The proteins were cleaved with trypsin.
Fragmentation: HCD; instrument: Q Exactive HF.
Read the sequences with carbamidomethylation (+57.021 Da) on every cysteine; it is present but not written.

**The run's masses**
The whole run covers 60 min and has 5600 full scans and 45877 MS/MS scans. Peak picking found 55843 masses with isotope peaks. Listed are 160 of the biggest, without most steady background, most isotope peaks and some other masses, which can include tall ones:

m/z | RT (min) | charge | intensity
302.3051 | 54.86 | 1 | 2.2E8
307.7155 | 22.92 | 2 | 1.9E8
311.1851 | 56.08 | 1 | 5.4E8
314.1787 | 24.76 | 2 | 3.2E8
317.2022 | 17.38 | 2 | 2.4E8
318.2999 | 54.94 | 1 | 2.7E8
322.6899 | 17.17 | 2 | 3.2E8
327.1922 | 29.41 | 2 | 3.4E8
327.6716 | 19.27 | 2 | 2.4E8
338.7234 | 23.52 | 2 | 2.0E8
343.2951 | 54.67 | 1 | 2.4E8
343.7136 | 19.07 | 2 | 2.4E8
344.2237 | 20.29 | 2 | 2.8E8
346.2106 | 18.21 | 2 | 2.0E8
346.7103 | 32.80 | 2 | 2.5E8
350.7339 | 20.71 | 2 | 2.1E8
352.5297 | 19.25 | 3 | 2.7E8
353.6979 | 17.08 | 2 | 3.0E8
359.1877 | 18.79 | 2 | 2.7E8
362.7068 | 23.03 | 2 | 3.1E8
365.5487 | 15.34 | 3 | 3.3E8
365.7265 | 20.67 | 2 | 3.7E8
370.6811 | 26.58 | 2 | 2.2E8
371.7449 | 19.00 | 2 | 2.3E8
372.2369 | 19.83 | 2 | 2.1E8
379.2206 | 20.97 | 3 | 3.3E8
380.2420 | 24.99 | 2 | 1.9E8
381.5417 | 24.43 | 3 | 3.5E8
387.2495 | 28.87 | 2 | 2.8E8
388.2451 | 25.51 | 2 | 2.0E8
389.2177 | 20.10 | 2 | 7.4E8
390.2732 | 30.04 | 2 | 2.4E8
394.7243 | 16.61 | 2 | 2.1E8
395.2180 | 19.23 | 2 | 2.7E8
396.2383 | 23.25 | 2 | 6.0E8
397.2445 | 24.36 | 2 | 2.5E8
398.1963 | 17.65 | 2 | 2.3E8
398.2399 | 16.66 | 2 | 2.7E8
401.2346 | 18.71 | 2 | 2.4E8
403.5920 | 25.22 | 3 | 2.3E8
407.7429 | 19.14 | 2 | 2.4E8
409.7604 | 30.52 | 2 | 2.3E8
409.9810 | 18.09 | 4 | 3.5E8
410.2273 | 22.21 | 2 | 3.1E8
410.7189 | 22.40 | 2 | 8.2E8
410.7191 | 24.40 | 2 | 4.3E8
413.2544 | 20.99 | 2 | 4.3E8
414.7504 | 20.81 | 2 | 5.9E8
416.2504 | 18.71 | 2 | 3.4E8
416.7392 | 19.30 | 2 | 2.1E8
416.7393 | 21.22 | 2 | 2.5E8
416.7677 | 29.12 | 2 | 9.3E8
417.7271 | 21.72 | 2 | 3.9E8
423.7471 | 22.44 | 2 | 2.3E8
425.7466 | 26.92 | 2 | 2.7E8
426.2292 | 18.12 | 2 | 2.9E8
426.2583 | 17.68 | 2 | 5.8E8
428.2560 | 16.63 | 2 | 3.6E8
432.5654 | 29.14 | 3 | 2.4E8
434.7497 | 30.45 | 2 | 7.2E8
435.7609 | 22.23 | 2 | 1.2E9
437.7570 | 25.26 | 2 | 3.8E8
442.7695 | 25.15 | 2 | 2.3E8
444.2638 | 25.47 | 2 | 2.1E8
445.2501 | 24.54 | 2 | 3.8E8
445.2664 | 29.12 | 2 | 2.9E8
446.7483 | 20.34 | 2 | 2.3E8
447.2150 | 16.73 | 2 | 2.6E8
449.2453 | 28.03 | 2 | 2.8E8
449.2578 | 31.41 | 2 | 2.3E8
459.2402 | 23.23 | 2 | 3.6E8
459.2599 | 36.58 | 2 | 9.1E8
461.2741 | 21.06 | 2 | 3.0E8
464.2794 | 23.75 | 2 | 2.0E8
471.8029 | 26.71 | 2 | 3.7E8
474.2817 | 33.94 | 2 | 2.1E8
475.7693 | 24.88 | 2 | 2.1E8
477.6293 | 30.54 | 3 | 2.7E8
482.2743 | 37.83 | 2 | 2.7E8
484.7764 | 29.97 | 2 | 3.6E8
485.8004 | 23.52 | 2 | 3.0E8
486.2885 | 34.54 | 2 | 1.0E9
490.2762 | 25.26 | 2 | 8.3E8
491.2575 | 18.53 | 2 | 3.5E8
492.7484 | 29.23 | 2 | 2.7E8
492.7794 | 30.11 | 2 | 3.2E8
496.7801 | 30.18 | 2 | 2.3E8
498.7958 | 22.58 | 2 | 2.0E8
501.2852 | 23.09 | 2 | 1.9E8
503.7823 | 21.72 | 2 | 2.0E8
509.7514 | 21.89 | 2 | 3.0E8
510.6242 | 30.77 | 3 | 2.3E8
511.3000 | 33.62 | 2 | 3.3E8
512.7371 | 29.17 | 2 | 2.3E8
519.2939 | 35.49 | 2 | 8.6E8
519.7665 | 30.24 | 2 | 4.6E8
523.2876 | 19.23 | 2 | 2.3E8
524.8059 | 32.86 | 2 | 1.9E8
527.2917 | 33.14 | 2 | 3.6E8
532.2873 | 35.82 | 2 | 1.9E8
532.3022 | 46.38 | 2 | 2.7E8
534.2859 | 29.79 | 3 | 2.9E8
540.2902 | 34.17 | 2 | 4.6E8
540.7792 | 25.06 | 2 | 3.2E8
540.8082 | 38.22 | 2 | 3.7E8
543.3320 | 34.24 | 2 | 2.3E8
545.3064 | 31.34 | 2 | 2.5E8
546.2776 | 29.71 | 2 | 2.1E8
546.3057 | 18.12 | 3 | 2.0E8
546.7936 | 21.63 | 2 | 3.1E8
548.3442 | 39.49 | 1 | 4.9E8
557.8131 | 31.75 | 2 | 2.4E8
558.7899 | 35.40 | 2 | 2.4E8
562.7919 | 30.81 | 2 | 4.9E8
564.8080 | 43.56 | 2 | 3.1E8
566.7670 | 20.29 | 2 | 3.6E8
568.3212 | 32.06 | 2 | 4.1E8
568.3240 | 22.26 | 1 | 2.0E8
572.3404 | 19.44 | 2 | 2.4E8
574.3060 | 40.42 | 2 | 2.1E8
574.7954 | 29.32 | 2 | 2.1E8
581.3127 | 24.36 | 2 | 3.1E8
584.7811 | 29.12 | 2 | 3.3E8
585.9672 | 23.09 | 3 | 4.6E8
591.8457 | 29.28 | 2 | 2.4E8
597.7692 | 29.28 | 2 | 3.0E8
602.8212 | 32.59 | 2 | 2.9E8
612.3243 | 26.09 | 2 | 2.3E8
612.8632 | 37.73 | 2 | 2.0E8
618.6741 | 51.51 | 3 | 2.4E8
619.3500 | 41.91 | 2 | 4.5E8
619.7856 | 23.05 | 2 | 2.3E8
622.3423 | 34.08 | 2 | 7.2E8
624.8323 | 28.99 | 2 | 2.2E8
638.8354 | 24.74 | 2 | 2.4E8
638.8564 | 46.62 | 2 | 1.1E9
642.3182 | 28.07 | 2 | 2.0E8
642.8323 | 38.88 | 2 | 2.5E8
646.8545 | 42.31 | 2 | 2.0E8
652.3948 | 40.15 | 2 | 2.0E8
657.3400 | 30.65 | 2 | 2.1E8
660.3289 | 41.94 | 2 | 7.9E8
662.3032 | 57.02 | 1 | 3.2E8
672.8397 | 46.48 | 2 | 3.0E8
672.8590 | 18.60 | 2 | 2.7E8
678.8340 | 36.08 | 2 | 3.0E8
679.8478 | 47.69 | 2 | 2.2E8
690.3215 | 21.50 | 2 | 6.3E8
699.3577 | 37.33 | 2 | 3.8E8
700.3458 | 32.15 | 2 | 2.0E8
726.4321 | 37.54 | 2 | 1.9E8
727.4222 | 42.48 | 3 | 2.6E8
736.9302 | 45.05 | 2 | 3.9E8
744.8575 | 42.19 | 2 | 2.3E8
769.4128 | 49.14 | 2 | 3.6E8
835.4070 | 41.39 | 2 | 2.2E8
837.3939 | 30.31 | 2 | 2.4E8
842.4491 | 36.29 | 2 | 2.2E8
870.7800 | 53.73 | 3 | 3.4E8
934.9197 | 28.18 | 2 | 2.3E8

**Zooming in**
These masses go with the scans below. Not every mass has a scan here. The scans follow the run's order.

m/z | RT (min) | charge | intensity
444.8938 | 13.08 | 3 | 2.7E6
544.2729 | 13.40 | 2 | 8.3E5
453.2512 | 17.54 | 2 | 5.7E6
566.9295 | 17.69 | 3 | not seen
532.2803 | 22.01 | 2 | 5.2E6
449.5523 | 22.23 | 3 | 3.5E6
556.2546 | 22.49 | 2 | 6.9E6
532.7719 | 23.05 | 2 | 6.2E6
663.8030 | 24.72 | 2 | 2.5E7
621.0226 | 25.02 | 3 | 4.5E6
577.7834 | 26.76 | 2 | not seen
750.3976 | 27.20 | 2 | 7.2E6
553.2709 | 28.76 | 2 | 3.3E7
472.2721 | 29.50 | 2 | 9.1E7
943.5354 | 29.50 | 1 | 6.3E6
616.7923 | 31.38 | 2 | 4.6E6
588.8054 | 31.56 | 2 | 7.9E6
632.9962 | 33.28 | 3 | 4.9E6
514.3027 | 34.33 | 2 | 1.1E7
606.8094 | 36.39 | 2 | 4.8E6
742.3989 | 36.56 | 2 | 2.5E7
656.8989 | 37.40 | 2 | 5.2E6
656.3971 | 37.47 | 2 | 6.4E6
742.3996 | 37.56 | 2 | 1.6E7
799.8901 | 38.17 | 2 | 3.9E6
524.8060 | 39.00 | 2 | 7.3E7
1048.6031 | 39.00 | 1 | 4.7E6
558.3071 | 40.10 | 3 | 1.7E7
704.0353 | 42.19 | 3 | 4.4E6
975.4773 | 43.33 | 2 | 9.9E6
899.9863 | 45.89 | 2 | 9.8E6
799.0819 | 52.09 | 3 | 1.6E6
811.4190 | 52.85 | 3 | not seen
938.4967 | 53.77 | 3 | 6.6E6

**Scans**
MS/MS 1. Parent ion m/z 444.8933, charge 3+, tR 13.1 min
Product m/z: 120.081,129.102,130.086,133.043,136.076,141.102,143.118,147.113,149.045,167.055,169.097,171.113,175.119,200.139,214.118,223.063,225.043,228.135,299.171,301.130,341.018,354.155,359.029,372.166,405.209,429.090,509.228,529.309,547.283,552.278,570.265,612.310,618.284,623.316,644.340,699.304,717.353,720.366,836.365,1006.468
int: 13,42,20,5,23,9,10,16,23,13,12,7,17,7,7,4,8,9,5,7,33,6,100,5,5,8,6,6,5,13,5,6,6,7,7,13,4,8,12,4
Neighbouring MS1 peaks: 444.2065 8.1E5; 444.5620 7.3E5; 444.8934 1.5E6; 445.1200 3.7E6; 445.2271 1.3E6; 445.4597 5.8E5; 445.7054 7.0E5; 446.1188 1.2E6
Call: VNLAVHEEHER (90%)
Fragment ions:
| m/z | ion |
|---|---|
| 175.119 | y1 |
| 699.304 | y5 |
| 836.365 | y6 |
| 214.118 | b2 |
| 570.265 | y4 |
| 1006.468 | y8 |

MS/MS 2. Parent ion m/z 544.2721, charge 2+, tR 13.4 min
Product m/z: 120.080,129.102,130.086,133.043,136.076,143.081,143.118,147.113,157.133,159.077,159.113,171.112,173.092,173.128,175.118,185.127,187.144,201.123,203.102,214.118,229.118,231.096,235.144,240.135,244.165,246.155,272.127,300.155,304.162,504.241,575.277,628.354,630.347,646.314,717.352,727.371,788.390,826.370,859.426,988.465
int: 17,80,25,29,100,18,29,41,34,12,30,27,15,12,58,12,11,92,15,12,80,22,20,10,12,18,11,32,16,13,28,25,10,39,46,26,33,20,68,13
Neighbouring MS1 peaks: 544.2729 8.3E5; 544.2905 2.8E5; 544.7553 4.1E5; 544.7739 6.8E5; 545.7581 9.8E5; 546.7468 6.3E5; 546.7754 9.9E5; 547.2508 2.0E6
Call: VEAAAAAAEER (99%)
Fragment ions:
| m/z | ion |
|---|---|
| 201.123 | a2 |
| 229.118 | b2 |
| 859.426 | y9 |
| 175.118 | y1 |
| 717.352 | y7 |
| 646.314 | y6 |
| 788.390 | y8 |
| 300.155 | b3 |
| 575.277 | y5 |
| 143.081 | AA internal |
| 304.162 | y2 |
| 504.241 | y4 |
| 988.465 | y10 |
| 214.118 | AAA internal |

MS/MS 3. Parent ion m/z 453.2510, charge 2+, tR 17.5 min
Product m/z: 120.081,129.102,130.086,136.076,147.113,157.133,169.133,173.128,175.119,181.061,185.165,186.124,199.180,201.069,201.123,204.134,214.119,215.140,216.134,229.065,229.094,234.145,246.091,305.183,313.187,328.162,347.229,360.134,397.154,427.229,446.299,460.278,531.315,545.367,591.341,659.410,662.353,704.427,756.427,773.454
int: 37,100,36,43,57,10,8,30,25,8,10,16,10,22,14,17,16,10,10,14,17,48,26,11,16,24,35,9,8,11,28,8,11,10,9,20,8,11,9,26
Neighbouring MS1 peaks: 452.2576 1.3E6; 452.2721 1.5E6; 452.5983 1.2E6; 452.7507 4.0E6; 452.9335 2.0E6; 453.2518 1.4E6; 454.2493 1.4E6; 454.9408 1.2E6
Call: unknown

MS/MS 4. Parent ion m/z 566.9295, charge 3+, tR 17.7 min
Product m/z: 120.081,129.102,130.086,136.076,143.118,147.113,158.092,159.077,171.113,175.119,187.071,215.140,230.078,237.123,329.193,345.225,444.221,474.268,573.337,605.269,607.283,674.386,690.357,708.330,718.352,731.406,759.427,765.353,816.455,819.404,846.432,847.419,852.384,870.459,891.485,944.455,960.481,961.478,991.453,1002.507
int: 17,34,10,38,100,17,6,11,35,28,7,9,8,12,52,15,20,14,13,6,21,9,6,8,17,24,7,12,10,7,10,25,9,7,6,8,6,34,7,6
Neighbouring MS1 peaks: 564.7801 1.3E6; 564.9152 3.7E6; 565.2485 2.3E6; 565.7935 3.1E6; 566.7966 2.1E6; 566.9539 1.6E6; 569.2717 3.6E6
Call: IFRDGEESGTYDGPR (99%)
Fragment ions:
| m/z | ion |
|---|---|
| 329.193 | y3 |
| 136.076 | imm Y |
| 175.119 | y1 |
| 607.283 | y5 |
| 444.221 | y4 |
| 120.081 | imm F |
| 718.352 | b6 |
| 765.353 | y7 |
| 852.384 | y8 |
| 708.330 | y6 |
| 991.453 | b9 |
| 690.357 | a6 |
| 158.092 | y1-NH3 |
Another precursor seems to contribute: AVNDGTVEGIR [z=2] - b2 171.113, y3 345.225, y4 474.268, y5 573.337, y6 674.386, y7 731.406, y8 846.432, y9 960.481

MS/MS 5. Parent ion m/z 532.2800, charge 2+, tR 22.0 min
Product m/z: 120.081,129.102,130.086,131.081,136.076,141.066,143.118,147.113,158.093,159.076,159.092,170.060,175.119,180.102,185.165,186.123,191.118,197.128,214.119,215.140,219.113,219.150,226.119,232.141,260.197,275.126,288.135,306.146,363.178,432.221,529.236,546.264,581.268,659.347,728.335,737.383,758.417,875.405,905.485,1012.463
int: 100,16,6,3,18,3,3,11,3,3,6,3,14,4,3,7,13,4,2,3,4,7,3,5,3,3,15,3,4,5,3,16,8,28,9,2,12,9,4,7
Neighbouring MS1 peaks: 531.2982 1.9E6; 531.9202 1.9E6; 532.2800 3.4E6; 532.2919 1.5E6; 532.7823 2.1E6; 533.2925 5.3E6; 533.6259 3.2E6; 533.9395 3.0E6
Call: GTFVINGAER (99%)
Fragment ions:
| m/z | ion |
|---|---|
| 120.081 | imm F |
| 659.347 | y6 |
| 546.264 | y5 |
| 288.135 | b3-H2O |
| 175.119 | y1 |
| 758.417 | y7 |
| 432.221 | y4 |
| 905.485 | y8 |
| 306.146 | b3 |
| 158.093 | y1-NH3 |
| 131.081 | a2 |
| 141.066 | b2-H2O |
| 529.236 | y5-NH3 |
| 159.076 | b2 |

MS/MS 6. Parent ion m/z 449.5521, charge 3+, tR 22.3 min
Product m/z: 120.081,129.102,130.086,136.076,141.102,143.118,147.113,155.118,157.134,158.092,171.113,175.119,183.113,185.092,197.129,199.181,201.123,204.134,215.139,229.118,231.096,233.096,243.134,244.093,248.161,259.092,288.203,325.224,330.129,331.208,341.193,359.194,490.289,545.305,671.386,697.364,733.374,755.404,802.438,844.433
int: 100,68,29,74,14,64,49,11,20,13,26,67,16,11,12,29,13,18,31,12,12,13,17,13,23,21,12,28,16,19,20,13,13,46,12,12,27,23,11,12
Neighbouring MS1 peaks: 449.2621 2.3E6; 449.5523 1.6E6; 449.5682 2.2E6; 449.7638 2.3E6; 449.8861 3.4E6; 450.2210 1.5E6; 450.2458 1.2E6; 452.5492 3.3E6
Call: LEEMFEQVHGK (99%)
Fragment ions:
| m/z | ion |
|---|---|
| 120.081 | imm F |
| 129.102 | y1-H2O |
| 147.113 | y1 |
| 215.139 | a2 |
| 130.086 | y1-NH3 |
| 341.193 | y3 |
| 204.134 | y2 |
| 243.134 | b2 |
| 697.364 | y6 |
| 844.433 | y7 |

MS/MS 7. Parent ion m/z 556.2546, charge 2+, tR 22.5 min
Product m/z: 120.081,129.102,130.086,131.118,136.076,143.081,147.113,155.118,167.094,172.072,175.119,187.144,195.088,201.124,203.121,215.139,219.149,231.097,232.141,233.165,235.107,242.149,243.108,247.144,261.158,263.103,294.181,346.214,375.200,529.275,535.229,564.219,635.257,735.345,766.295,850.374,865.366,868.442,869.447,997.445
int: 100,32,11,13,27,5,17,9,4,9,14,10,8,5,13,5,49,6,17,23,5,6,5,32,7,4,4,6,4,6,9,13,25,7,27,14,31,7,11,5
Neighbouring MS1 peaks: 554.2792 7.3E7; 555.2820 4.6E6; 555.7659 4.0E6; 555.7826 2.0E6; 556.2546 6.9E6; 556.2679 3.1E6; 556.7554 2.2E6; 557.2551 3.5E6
Call: FVVMAGCDGR (99%)
Fragment ions:
| m/z | ion |
|---|---|
| 120.081 | imm F |
| 219.149 | a2 |
| 247.144 | b2 |
| 865.366 | y8 |
| 766.295 | y7 |
| 635.257 | y6 |
| 232.141 | y2 |
| 175.119 | y1 |
| 564.219 | y5 |
| 346.214 | b3 |
Another precursor seems to contribute: LFDSICNNK [z=2] - y1 147.113, b2 261.158, y3 375.200, y4 535.229, y6 735.345, b7 850.374, y8 997.445

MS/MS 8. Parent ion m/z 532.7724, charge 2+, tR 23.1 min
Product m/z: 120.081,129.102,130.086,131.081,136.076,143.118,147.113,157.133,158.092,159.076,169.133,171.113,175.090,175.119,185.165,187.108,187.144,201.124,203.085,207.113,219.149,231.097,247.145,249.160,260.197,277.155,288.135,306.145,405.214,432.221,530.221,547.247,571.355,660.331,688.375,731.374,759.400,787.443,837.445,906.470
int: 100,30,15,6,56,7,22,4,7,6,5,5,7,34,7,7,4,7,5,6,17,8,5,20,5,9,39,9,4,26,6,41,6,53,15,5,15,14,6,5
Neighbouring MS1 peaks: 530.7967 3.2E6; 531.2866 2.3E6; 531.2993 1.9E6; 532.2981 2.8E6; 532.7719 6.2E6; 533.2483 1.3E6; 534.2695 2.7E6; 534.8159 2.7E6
Relative to scan 5, the neutral mass is about 0.98 Da heavier. Recurring here: scan 5's b2, b3, y1 and y4. Shifted by that mass: scan 5's y5 to 547.247, y6 to 660.331, y7 to 759.400, y8 to 906.470.
Call: GTFVIN(deam)GAER (99%)
Fragment ions:
| m/z | ion |
|---|---|
| 120.081 | imm F |
| 660.331 | y6 |
| 547.247 | y5 |
| 288.135 | b3-H2O |
| 175.119 | y1 |
| 432.221 | y4 |
| 219.149 | FV-CO internal |
| 759.400 | y7 |
| 306.145 | b3 |
| 158.092 | y1-NH3 |
| 131.081 | a2 |
| 159.076 | b2 |
| 530.221 | y5-NH3 |
| 247.145 | FV internal |
| 906.470 | y8 |
| 405.214 | b4 |

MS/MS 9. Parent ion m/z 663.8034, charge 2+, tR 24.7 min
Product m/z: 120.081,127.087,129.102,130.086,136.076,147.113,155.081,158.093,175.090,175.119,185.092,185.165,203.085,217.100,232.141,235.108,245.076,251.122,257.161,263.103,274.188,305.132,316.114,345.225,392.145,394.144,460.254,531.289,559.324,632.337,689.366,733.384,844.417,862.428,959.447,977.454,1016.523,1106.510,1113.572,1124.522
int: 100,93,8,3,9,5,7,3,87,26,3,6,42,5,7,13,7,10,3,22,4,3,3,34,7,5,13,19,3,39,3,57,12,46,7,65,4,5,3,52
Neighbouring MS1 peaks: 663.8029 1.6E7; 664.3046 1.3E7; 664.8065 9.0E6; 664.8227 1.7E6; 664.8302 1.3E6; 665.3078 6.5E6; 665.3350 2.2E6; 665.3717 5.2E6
Call: AMFDETTADAVR (99%)
Fragment ions:
| m/z | ion |
|---|---|
| 120.081 | imm F |
| 175.090 | a2 |
| 977.454 | y9 |
| 733.384 | y7 |
| 1124.522 | y10 |
| 862.428 | y8 |
| 203.085 | b2 |
| 632.337 | y6 |
| 345.225 | y3 |
| 175.119 | y1 |
| 263.103 | FD internal |
| 531.289 | y5 |
| 460.254 | y4 |
| 235.108 | FD-CO internal |
| 844.417 | y8-H2O |
| 959.447 | y9-H2O |
| 392.145 | FDE internal |
| 245.076 | DE internal |
| 1106.510 | y10-H2O |
| 394.144 | MFD internal |
| 274.188 | y2 |
| 158.093 | y1-NH3 |
| 257.161 | y2-NH3 |

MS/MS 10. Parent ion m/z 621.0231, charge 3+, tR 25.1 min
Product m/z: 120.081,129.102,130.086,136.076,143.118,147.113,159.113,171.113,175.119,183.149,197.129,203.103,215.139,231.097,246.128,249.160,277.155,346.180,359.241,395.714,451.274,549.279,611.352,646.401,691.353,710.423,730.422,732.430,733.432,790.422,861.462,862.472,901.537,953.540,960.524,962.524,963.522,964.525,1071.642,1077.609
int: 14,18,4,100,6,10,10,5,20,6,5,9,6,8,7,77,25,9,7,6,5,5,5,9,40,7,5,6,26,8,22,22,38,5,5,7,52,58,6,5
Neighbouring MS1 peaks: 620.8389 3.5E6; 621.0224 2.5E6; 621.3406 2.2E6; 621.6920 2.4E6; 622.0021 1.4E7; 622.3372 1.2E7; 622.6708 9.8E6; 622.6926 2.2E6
Call: HVSPAGAAVAVPLSDTLKK (90%)
Fragment ions:
| m/z | ion |
|---|---|
| 691.353 | b8 |
| 901.537 | y8 |
| 862.472 | b10 M+1 |
| 861.462 | b10 |
| 129.102 | y1-H2O |
| 147.113 | y1 |
| 346.180 | b8²⁺ |
| 790.422 | b9 |
| 395.714 | b9²⁺ |
| 1071.642 | y10 |
| 960.524 | b11 |
| 451.274 | y8²⁺ |
| 549.279 | b6 |
| 130.086 | y1-NH3 |

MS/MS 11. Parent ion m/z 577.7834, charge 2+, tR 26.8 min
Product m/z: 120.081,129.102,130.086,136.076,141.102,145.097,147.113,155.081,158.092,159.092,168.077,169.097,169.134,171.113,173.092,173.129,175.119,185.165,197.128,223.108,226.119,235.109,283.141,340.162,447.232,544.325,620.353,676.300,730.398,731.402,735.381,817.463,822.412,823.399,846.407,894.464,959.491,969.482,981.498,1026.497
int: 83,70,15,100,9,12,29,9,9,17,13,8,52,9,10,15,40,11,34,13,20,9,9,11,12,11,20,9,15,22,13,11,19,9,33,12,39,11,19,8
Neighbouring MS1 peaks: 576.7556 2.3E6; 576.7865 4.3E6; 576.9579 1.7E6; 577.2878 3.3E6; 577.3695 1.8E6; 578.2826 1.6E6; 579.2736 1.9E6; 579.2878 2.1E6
Call: QGFSDFQVAR (99%)
Fragment ions:
| m/z | ion |
|---|---|
| 120.081 | imm F |
| 175.119 | y1 |
| 620.353 | y5 |
| 822.412 | y7 |
| 168.077 | b2-H2O |
| 735.381 | y6 |
| 969.482 | y8 |
| 158.092 | a2 |
| 1026.497 | y9 |

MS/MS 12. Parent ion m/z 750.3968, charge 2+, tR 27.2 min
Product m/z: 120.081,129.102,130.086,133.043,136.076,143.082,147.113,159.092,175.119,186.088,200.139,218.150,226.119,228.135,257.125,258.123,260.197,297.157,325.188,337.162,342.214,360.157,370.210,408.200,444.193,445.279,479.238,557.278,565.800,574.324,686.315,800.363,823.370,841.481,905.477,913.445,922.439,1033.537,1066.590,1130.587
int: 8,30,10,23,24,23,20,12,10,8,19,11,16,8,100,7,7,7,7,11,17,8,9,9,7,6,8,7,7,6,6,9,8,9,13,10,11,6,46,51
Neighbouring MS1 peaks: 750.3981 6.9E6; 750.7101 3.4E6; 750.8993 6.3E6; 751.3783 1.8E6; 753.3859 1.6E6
Call: AANLPQAM(ox)IENIAK (99%)
Fragment ions:
| m/z | ion |
|---|---|
| 257.125 | b3 |
| 1130.587 | y10 |
| 1066.590 | y10-CH4SO |
| 129.102 | y1-H2O |
| 143.082 | b2 |
| 147.113 | y1 |
| 200.139 | y2-H2O |
| 342.214 | a4 |
| 226.119 | PQ internal |
| 905.477 | y8 |
| 218.150 | y2 |
| 130.086 | y1-NH3 |
| 370.210 | b4 |
| 841.481 | y8-CH4SO |
| 228.135 | NL internal |
| 186.088 | AN internal |
| 325.188 | NLP internal |
| 557.278 | PQAM(ox)I internal |
| 444.193 | PQAM(ox) internal |
| 297.157 | PQA internal |
| 565.800 | y10²⁺ |
| 574.324 | y5 |
| 1033.537 | y9 |
| 445.279 | y4 |
| 686.315 | PQAM(ox)IE internal |

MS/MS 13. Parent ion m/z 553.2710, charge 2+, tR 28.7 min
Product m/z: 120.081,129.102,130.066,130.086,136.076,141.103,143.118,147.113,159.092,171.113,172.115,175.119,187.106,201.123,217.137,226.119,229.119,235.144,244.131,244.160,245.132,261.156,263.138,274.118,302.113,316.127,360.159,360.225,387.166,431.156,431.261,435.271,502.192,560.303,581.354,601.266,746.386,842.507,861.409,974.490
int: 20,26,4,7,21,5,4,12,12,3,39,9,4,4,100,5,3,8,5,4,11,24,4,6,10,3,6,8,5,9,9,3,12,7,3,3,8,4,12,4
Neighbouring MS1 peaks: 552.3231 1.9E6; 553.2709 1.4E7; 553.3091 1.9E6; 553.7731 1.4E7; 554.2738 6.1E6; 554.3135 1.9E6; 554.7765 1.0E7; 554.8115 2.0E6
Call: MLDWEAVNK (99%)
Fragment ions:
| m/z | ion |
|---|---|
| 217.137 | a2 |
| 129.102 | y1-H2O |
| 261.156 | y2 |
| 159.092 | imm W |
| 861.409 | y7 |
| 147.113 | y1 |
| 502.192 | DWEA internal |
| 245.132 | b2 |
| 302.113 | DW internal |
| 431.261 | y4 |
| 431.156 | DWE internal |
| 360.225 | y3 |
| 746.386 | y6 |
| 560.303 | y5 |
| 130.086 | y1-NH3 |
| 360.159 | b3 |
| 274.118 | DW-CO internal |
| 387.166 | WEA internal |
| 244.131 | y2-NH3 |
| 143.118 | AV-CO internal |
| 974.490 | y8 |
| 201.123 | LD-CO internal |
| 316.127 | WE internal |
| 229.119 | LD internal |
| 171.113 | AV internal |

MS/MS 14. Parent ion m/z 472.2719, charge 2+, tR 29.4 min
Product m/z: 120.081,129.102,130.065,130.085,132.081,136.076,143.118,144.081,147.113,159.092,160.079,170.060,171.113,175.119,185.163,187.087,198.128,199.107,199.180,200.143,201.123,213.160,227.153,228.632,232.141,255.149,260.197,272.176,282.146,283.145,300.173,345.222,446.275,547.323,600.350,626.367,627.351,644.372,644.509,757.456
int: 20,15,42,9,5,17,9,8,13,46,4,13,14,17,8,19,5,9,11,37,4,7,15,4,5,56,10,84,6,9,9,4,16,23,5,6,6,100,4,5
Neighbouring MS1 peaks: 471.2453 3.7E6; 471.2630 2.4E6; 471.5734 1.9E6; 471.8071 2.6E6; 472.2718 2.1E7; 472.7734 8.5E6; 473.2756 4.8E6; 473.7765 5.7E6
Call: WLPTTLGR (99%)
Fragment ions:
| m/z | ion |
|---|---|
| 644.372 | y6 |
| 272.176 | a2 |
| 159.092 | imm W |
| 547.323 | y5 |
| 175.119 | y1 |
| 446.275 | y4 |
| 171.113 | LG internal |
| 143.118 | LG-CO internal |
| 199.107 | PT internal |
| 300.173 | b2 |
| 626.367 | y6-H2O |
| 627.351 | y6-NH3 |
| 232.141 | y2 |
| 757.456 | y7 |
| 345.222 | y3 |

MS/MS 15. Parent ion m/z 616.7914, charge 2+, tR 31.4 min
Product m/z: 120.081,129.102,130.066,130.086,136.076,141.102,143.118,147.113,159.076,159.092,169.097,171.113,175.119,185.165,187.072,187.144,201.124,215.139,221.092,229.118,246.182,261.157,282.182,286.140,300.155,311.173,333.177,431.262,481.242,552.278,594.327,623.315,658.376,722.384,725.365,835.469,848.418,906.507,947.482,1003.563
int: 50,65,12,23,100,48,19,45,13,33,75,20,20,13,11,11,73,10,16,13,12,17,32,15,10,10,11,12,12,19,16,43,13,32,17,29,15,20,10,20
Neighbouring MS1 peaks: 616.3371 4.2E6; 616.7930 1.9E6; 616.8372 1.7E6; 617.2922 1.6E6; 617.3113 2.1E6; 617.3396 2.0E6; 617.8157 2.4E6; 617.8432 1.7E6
Call: YGTWMYGLNK (99%)
Fragment ions:
| m/z | ion |
|---|---|
| 136.076 | imm Y |
| 129.102 | y1-H2O |
| 147.113 | y1 |
| 159.092 | imm W |
| 130.086 | y1-NH3 |
| 725.365 | y6 |
| 261.157 | y2 |
| 221.092 | b2 |
| 594.327 | y5 |
| 431.262 | y4 |

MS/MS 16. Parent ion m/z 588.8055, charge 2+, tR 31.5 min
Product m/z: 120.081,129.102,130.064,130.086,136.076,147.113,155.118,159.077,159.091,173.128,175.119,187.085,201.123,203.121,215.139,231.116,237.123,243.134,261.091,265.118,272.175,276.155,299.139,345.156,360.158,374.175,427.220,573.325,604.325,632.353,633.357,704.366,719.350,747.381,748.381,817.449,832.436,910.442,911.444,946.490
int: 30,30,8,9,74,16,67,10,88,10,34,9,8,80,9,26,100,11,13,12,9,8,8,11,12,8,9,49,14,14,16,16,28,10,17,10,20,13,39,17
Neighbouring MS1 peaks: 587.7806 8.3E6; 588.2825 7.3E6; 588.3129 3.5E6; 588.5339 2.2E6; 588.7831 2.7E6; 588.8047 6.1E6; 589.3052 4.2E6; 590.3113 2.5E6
Call: VMELMPSIEK (99%)
Fragment ions:
| m/z | ion |
|---|---|
| 203.121 | a2 |
| 573.325 | y5 |
| 129.102 | y1-H2O |
| 231.116 | b2 |
| 946.490 | y8 |
| 704.366 | y6 |
| 147.113 | y1 |
| 360.158 | b3 |
| 817.449 | y7 |
| 427.220 | PSIE internal |
| 130.086 | y1-NH3 |
| 374.175 | MEL internal |
| 276.155 | y2 |

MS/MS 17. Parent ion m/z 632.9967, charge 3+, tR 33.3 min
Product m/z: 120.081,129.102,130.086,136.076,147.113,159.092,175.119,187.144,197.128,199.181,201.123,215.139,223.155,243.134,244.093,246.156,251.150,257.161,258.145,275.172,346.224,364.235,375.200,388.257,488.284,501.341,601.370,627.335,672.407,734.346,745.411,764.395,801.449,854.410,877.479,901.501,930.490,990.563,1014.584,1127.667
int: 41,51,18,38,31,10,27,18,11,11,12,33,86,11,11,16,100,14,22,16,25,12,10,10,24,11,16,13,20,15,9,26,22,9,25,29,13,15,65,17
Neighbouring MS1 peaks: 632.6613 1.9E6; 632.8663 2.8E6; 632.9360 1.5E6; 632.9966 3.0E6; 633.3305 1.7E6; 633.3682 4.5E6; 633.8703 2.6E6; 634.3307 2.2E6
Call: ATIHNADQLEEAIIEAR with an M+3 precursor (99%)
Fragment ions:
| m/z | ion |
|---|---|
| 175.119 | y1 |
| 488.284 | y4 |
| 801.449 | y7 |
| 672.407 | y6 |
| 601.370 | y5 |
| 246.156 | y2 |
| 930.490 | y8 |
| 375.200 | y3 |

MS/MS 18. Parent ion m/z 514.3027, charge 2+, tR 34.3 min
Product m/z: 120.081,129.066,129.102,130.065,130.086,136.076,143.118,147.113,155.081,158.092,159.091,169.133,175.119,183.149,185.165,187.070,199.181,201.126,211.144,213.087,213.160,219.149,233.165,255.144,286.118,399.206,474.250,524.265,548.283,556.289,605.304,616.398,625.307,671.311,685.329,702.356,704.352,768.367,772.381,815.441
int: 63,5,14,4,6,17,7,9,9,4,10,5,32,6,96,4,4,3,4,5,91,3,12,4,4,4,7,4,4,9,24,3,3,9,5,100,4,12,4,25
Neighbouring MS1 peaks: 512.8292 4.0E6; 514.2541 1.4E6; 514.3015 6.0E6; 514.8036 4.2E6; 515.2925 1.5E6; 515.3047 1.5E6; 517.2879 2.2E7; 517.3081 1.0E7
Call: LVLPGMLER (99%)
Fragment ions:
| m/z | ion |
|---|---|
| 702.356 | y6 |
| 185.165 | a2 |
| 213.160 | b2 |
| 175.119 | y1 |
| 815.441 | y7 |
| 605.304 | y5 |
| 155.081 | PG internal |
| 183.149 | LP-CO internal |
| 685.329 | y6-NH3 |
| 158.092 | y1-NH3 |
| 286.118 | PGM internal |
| 211.144 | LP internal |
| 399.206 | LPGM internal |
| 548.283 | y4 |

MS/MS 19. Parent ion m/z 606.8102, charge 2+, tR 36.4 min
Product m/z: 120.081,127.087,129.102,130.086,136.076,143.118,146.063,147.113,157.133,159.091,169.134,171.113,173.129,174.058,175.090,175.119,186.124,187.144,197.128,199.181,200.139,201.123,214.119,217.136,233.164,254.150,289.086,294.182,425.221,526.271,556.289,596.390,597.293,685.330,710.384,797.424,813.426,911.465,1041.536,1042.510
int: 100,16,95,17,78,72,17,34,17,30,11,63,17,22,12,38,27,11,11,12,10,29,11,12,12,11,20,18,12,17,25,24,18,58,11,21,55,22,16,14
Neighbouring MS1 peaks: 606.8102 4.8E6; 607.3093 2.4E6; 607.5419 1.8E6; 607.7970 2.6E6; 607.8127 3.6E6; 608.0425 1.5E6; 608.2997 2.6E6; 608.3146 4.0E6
Call: VAMNSLATMFK (99%)
Fragment ions:
| m/z | ion |
|---|---|
| 120.081 | imm F |
| 129.102 | y1-H2O |
| 143.118 | a2 |
| 171.113 | b2 |
| 147.113 | y1 |
| 911.465 | y8 |
| 797.424 | y7 |
| 294.182 | y2 |
| 526.271 | y4 |
| 130.086 | y1-NH3 |
| 1042.510 | y9 |
| 425.221 | y3 |
| 710.384 | y6 |

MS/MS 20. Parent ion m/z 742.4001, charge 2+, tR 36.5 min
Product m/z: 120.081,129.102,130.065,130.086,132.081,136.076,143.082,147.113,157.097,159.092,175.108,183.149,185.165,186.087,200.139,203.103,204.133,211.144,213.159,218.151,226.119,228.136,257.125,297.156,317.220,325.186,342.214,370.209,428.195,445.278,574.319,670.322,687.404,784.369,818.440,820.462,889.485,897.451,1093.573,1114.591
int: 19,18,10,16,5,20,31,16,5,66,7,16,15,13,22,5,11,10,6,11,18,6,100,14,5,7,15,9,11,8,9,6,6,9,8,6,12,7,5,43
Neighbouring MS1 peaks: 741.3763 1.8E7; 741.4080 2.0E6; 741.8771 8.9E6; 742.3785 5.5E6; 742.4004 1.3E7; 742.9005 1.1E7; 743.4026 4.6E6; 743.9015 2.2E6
Compared with scan 12, this peptide measures about 15.99 Da lighter. Recurring here: that scan's b2, b3, b4, y1, y2, y4 and y5. Shifted by that mass: scan 12's y8 to 889.485, y10 to 1114.591.
Call: AANLPQAMIENIAK (99%)
Fragment ions:
| m/z | ion |
|---|---|
| 257.125 | b3 |
| 1114.591 | y10 |
| 143.082 | b2 |
| 200.139 | y2-H2O |
| 129.102 | y1-H2O |
| 226.119 | PQ internal |
| 147.113 | y1 |
| 130.086 | y1-NH3 |
| 183.149 | LP-CO internal |
| 342.214 | a4 |
| 297.156 | PQA internal |
| 186.087 | AN internal |
| 889.485 | y8 |
| 218.151 | y2 |
| 428.195 | PQAM internal |
| 211.144 | LP internal |
| 574.319 | y5 |
| 370.209 | b4 |
| 818.440 | y7 |
| 445.278 | y4 |
| 325.186 | NLP internal |
| 228.136 | NL internal |
| 687.404 | y6 |
| 670.322 | PQAMIE internal |

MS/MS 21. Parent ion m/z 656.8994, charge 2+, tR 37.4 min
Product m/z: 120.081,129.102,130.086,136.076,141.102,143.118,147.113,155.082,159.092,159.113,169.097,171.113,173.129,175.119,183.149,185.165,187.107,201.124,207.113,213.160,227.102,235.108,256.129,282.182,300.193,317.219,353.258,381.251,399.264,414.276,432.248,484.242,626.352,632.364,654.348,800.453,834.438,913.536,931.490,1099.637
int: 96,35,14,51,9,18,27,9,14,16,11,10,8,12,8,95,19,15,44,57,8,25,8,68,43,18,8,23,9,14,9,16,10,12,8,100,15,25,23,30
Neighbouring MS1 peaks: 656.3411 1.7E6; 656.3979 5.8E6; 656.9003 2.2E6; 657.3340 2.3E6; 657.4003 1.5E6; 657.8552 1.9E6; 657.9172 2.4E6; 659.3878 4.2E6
Call: VLSVLPASLDGIK with an M+1 precursor (99%)
Fragment ions:
| m/z | ion |
|---|---|
| 800.453 | y8 |
| 185.165 | a2 |
| 282.182 | b3-H2O |
| 213.160 | b2 |
| 300.193 | b3 |
| 129.102 | y1-H2O |
| 1099.637 | y11 |
| 147.113 | y1 |
| 913.536 | y9 |
| 381.251 | b4-H2O |
| 187.107 | SV internal |
| 143.118 | GI-CO internal |
| 317.219 | y3 |
| 159.113 | SV-CO internal |
| 484.242 | PASLD internal |
| 201.124 | LS internal |
| 130.086 | y1-NH3 |
| 632.364 | y6 |
| 169.097 | PA internal |
| 171.113 | GI internal |
| 432.248 | y4 |
| 141.102 | PA-CO internal |
| 399.264 | b4 |
| 173.129 | LS-CO internal |
| 256.129 | PAS internal |

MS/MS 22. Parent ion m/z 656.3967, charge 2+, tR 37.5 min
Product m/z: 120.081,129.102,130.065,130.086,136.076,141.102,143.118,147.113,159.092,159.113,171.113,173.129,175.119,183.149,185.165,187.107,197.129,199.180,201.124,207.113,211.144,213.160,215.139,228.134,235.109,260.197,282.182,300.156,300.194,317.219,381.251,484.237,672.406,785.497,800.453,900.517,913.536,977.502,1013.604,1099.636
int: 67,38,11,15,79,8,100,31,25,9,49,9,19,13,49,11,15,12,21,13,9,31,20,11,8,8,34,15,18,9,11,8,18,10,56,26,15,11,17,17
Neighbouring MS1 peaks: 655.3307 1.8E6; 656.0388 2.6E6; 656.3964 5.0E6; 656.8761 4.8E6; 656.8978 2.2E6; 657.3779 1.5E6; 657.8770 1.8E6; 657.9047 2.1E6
Call: VLSVLPASLDGIK (99%)
Fragment ions:
| m/z | ion |
|---|---|
| 800.453 | y8 |
| 185.165 | a2 |
| 129.102 | y1-H2O |
| 282.182 | b3-H2O |
| 213.160 | b2 |
| 147.113 | y1 |
| 300.194 | b3 |
| 1099.636 | y11 |
| 913.536 | y9 |
| 130.086 | y1-NH3 |
| 381.251 | b4-H2O |
| 317.219 | y3 |
| 260.197 | y2 |
| 484.237 | PASLD internal |

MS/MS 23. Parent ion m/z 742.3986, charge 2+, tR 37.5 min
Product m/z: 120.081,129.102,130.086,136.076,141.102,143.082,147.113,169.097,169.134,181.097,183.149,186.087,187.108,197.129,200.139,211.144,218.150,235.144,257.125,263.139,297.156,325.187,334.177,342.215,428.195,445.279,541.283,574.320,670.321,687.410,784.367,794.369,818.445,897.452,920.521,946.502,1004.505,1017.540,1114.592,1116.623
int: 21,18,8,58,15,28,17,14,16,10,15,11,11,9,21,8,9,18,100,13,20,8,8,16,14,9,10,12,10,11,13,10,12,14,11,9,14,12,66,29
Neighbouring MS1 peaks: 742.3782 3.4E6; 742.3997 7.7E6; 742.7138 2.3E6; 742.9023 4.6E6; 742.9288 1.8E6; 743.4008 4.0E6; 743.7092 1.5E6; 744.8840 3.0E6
The same precursor as scan 20. The peaks in common include that scan's b3, y1, y2, y4, y5, y6, y7 and y10.
Call: AANLPQAMIENIAK (98%)
Fragment ions:
| m/z | ion |
|---|---|
| 257.125 | b3 |
| 1114.592 | y10 |
| 143.082 | b2 |
| 200.139 | y2-H2O |
| 297.156 | PQA internal |
| 129.102 | y1-H2O |
| 147.113 | y1 |
| 428.195 | PQAM internal |
| 818.445 | y7 |
| 574.320 | y5 |
| 1017.540 | y9 |
| 687.410 | y6 |
| 541.283 | PQAMI internal |
| 670.321 | PQAMIE internal |
| 218.150 | y2 |
| 445.279 | y4 |
| 130.086 | y1-NH3 |
| 325.187 | NLP internal |

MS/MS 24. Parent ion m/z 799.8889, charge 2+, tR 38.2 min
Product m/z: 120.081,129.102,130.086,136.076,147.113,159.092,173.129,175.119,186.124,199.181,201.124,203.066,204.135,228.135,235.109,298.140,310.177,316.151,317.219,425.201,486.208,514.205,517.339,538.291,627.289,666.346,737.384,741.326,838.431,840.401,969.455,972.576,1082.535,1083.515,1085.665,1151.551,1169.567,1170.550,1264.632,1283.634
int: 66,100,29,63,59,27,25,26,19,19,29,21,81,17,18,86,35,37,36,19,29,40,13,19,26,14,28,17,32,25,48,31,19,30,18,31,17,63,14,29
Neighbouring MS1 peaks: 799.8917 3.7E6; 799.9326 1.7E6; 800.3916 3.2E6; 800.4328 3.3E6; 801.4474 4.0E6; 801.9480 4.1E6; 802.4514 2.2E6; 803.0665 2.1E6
Call: DSILSNMTAQLDYK (99%)
Fragment ions:
| m/z | ion |
|---|---|
| 129.102 | y1-H2O |
| 298.140 | b3-H2O |
| 136.076 | imm Y |
| 1170.550 | y10 |
| 147.113 | y1 |
| 316.151 | b3 |
| 310.177 | y2 |
| 838.431 | y7 |
| 1083.515 | y9 |
| 1283.634 | y11 |
| 130.086 | y1-NH3 |
| 201.124 | SI internal |
| 737.384 | y6 |
| 173.129 | SI-CO internal |
| 203.066 | b2 |
| 425.201 | y3 |
| 538.291 | y4 |
| 666.346 | y5 |

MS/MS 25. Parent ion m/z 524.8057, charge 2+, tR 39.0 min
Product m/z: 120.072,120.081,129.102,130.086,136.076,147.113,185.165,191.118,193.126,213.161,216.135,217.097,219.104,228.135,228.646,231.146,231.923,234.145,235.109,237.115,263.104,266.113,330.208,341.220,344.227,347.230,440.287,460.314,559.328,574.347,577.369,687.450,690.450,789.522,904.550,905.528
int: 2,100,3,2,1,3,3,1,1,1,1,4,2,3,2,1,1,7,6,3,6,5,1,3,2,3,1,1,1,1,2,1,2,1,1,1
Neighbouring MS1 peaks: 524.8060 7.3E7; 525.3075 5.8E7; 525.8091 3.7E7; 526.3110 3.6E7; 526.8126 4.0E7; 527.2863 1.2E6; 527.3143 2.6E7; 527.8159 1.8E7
Call: FDVINLISK (99%)
Fragment ions:
| m/z | ion |
|---|---|
| 120.081 | imm F |
| 234.145 | y2 |
| 263.104 | b2 |
| 235.109 | a2 |
| 347.230 | y3 |
| 147.113 | y1 |
| 129.102 | y1-H2O |
| 228.135 | IN internal |
| 341.220 | INL internal |
| 185.165 | VI-CO internal |
| 130.086 | y1-NH3 |
| 344.227 | y6²⁺ |
| 216.135 | y2-H2O |
| 440.287 | VINL internal |
| 213.161 | VI internal |
| 460.314 | y4 |

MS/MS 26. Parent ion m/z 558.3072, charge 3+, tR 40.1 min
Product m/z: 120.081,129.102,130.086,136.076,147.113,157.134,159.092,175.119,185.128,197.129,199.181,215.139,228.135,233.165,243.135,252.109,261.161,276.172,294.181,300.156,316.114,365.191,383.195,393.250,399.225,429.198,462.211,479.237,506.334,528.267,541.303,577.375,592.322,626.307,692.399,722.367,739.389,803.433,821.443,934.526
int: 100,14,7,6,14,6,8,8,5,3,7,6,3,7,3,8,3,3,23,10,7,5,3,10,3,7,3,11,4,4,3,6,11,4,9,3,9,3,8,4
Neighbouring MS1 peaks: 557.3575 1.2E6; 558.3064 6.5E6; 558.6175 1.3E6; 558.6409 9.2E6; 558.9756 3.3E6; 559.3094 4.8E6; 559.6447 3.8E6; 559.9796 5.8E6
Call: LNHNLFLEDALVFK (99%)
Fragment ions:
| m/z | ion |
|---|---|
| 120.081 | imm F |
| 294.181 | y2 |
| 147.113 | y1 |
| 129.102 | y1-H2O |
| 592.322 | b5 |
| 479.237 | b4 |
| 393.250 | y3 |
| 300.156 | DAL internal |
| 739.389 | b6 |
| 692.399 | y6 |
| 252.109 | NH internal |
| 821.443 | y7 |
| 429.198 | LEDA internal |
| 316.114 | EDA internal |
| 130.086 | y1-NH3 |
| 233.165 | LF-CO internal |
| 577.375 | y5 |
| 157.134 | AL-CO internal |
| 215.139 | LE-CO internal |
| 365.191 | b3 |
| 185.128 | AL internal |
| 506.334 | y4 |
| 934.526 | y8 |
| 197.129 | y3²⁺ |
| 541.303 | y9²⁺ |
| 399.225 | DALV internal |
| 228.135 | b2 |
| 276.172 | y2-H2O |
| 803.433 | y7-H2O |
| 462.211 | b4-NH3 |
| 243.135 | LE internal |
| 722.367 | b6-NH3 |
| 261.161 | LF internal |

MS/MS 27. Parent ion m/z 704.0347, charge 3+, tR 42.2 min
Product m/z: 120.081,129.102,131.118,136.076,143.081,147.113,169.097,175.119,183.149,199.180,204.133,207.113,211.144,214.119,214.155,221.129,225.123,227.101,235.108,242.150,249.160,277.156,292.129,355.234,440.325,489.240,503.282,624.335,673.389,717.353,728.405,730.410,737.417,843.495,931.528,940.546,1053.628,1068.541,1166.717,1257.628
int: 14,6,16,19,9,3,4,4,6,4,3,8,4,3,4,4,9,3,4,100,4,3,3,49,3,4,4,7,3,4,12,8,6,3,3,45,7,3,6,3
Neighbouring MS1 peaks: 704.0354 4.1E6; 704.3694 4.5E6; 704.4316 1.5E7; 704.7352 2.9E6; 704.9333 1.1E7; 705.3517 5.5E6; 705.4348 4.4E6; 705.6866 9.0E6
Call: AAATFQPELLTHILDGGAER (90%)
Fragment ions:
| m/z | ion |
|---|---|
| 120.081 | imm F |
| 143.081 | b2 |
| 175.119 | y1 |
| 489.240 | y5 |
| 717.353 | y7 |
| 214.119 | b3 |
| 1068.541 | y10 |
Another precursor seems to contribute: LQIIPLGGLGEIGK [z=2] - y1 147.113, y2 204.133, b2 242.150, b3 355.234, y5 503.282, y7 673.389, y8 730.410, y9 843.495, y10 940.546, y11 1053.628, y12 1166.717

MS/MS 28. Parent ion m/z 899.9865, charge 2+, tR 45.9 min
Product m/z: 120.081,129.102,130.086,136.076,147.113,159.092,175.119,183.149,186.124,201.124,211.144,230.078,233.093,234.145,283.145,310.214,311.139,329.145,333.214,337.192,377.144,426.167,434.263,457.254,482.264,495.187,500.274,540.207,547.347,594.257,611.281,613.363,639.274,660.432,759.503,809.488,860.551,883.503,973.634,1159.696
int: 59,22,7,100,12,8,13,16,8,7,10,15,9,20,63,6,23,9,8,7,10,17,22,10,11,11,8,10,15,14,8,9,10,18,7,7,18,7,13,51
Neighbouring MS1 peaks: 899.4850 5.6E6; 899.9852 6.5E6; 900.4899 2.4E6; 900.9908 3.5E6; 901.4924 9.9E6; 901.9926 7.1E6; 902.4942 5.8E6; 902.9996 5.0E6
Call: YFDNVGEITVLLTVSK with an M+1 precursor (99%)
Fragment ions:
| m/z | ion |
|---|---|
| 136.076 | imm Y |
| 283.145 | a2 |
| 120.081 | imm F |
| 1159.696 | y11 |
| 311.139 | b2 |
| 434.263 | y4 |
| 129.102 | y1-H2O |
| 234.145 | y2 |
| 660.432 | y6 |
| 860.551 | y8 |
| 426.167 | b3 |
| 547.347 | y5 |
| 230.078 | DN internal |
| 973.634 | y9 |
| 147.113 | y1 |
| 540.207 | b4 |
| 377.144 | FDN internal |
| 639.274 | b5 |
| 329.145 | DNV internal |
| 333.214 | y3 |
| 611.281 | a5 |
| 201.124 | TV internal |
| 759.503 | y7 |
| 130.086 | y1-NH3 |

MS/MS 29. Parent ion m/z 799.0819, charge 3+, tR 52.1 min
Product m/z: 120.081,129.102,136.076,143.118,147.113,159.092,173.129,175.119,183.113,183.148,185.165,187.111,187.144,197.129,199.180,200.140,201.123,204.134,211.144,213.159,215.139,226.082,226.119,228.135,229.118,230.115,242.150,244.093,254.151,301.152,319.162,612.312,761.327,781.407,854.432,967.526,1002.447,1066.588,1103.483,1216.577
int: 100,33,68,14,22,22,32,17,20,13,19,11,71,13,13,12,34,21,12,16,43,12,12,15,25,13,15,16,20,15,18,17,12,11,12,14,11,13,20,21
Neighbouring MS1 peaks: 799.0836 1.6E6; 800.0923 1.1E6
Call: unidentified

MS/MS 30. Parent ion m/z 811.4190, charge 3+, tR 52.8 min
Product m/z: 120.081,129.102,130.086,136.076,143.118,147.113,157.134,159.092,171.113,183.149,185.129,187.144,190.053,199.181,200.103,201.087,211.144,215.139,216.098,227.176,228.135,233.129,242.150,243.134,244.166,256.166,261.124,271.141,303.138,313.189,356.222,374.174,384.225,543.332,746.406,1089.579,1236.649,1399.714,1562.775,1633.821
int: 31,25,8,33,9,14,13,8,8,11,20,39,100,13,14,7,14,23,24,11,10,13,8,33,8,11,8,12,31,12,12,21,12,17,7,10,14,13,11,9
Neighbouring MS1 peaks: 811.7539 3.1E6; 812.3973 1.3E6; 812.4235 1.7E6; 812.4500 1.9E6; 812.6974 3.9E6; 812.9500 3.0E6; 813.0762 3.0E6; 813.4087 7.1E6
Call: (ac)-M(ox)IAAQLLAYYFTELKEDQVK (99%)
Fragment ions:
| m/z | ion |
|---|---|
| 190.053 | b1 |
| 136.076 | imm Y |
| 243.134 | EL internal |
| 303.138 | b2 |
| 120.081 | imm F |
| 129.102 | y1-H2O |
| 215.139 | EL-CO internal |
| 374.174 | b3 |
| 185.129 | IA internal |
| 200.103 | AQ internal |
| 147.113 | y1 |
| 1236.649 | y10 |
| 157.134 | IA-CO internal |
| 199.181 | LL-CO internal |
| 1399.714 | y11 |
| 384.225 | IAAQ internal |
| 313.189 | AQL internal |
| 271.141 | AAQ internal |
| 1562.775 | y12 |
| 256.166 | IAA internal |
| 227.176 | LL internal |
| 1089.579 | y9 |
| 228.135 | QV internal |
| 1633.821 | y13 |
| 242.150 | QL internal |
| 130.086 | y1-NH3 |
| 746.406 | y6 |

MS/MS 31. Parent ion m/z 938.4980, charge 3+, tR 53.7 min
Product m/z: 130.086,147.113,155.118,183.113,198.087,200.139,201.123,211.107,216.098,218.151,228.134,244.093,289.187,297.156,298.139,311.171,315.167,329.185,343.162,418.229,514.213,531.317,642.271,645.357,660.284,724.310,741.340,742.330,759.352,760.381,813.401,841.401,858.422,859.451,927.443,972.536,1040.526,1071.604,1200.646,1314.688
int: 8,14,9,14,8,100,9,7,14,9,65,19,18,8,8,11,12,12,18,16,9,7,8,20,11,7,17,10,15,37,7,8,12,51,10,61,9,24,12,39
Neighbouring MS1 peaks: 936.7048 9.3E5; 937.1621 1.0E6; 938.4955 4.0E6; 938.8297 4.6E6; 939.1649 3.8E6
Call: NLSEDTVVSILNTINEVIVDNLEAAK (99%)
Fragment ions:
| m/z | ion |
|---|---|
| 200.139 | a2 |
| 228.134 | b2 |
| 972.536 | y9 |
| 859.451 | y8 |
| 1314.688 | y12 |
| 760.381 | y7 |
| 1071.604 | y10 |
| 645.357 | y6 |
| 244.093 | NE internal |
| 289.187 | y3 |
| 343.162 | NEV internal |
| 741.340 | b7-H2O |
| 418.229 | y4 |
| 759.352 | b7 |
| 147.113 | y1 |
| 216.098 | NT internal |
| 329.185 | LNT internal |
| 315.167 | b3 |
| 1200.646 | y11 |
| 858.422 | b8 |
| 660.284 | b6 |
| 311.171 | LNT-H2O internal |
| 927.443 | b9-H2O |
| 742.330 | b7-NH3 |
| 218.151 | y2 |
| 201.123 | y2-NH3 |
| 1040.526 | b10-H2O |
| 198.087 | NT-H2O internal |
| 130.086 | y1-NH3 |
| 642.271 | b6-H2O |
| 841.401 | b8-NH3 |
| 297.156 | b3-H2O |
| 298.139 | b3-NH3 |
| 211.107 | b2-NH3 |
| 531.317 | y5 |

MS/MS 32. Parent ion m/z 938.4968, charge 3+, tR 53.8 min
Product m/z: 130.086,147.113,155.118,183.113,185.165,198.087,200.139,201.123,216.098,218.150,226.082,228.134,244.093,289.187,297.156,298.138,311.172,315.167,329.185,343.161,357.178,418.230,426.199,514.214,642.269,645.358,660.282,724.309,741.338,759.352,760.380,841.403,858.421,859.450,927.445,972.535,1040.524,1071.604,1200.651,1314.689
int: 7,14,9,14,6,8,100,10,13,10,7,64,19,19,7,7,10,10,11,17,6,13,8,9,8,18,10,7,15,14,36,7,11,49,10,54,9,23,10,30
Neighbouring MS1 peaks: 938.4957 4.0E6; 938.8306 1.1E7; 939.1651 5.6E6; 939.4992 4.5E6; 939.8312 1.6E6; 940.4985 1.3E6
Same precursor as scan 31 and at about the same time. Recurring here: that scan's y4, y6, y7, y8, y9, y10, y11 and y12.
Call: NLSEDTVVSILNTINEVIVDNLEAAK (99%)
Fragment ions:
| m/z | ion |
|---|---|
| 200.139 | a2 |
| 228.134 | b2 |
| 972.535 | y9 |
| 859.450 | y8 |
| 760.380 | y7 |
| 1314.689 | y12 |
| 1071.604 | y10 |
| 244.093 | NE internal |
| 289.187 | y3 |
| 645.358 | y6 |
| 343.161 | NEV internal |
| 741.338 | b7-H2O |
| 759.352 | b7 |
| 147.113 | y1 |
| 418.230 | y4 |
| 216.098 | NT internal |
| 858.421 | b8 |
| 660.282 | b6 |
| 315.167 | b3 |
| 1200.651 | y11 |
| 927.445 | b9-H2O |
| 218.150 | y2 |
| 201.123 | y2-NH3 |
| 1040.524 | b10-H2O |
| 198.087 | NT-H2O internal |
| 426.199 | b4-H2O |
| 642.269 | b6-H2O |
| 297.156 | b3-H2O |
| 130.086 | y1-NH3 |
| 298.138 | b3-NH3 |
| 226.082 | NE-H2O internal |
| 357.178 | INE internal |

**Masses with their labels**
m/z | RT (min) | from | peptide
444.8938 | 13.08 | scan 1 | VNLAVHEEHER
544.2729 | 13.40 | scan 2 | VEAAAAAAEER
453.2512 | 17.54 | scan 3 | unassigned
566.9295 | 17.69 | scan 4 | IFRDGEESGTYDGPR
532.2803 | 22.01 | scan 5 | GTFVINGAER
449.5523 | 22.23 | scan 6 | LEEMFEQVHGK
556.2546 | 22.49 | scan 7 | FVVMAGCDGR
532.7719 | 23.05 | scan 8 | GTFVIN(deam)GAER
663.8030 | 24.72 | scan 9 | AMFDETTADAVR
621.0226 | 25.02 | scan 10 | HVSPAGAAVAVPLSDTLKK
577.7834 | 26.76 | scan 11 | QGFSDFQVAR
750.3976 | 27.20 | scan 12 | AANLPQAM(ox)IENIAK
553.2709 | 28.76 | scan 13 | MLDWEAVNK
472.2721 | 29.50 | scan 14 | WLPTTLGR
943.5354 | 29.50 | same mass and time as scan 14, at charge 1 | WLPTTLGR
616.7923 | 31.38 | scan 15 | YGTWMYGLNK
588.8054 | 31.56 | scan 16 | VMELMPSIEK
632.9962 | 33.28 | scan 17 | ATIHNADQLEEAIIEAR with an M+3 precursor
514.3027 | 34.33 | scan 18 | LVLPGMLER
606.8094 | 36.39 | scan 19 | VAMNSLATMFK
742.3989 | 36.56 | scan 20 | AANLPQAMIENIAK
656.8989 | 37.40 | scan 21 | VLSVLPASLDGIK with an M+1 precursor
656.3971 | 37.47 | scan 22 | VLSVLPASLDGIK
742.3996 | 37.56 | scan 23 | AANLPQAMIENIAK
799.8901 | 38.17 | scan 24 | DSILSNMTAQLDYK
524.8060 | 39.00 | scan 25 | FDVINLISK
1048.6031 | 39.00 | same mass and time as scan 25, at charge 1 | FDVINLISK
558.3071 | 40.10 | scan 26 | LNHNLFLEDALVFK
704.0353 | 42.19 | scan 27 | AAATFQPELLTHILDGGAER
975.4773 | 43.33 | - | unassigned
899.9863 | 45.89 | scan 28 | YFDNVGEITVLLTVSK with an M+1 precursor
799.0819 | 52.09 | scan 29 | unassigned
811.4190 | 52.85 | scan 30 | (ac)-M(ox)IAAQLLAYYFTELKEDQVK
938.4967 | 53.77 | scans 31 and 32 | NLSEDTVVSILNTINEVIVDNLEAAK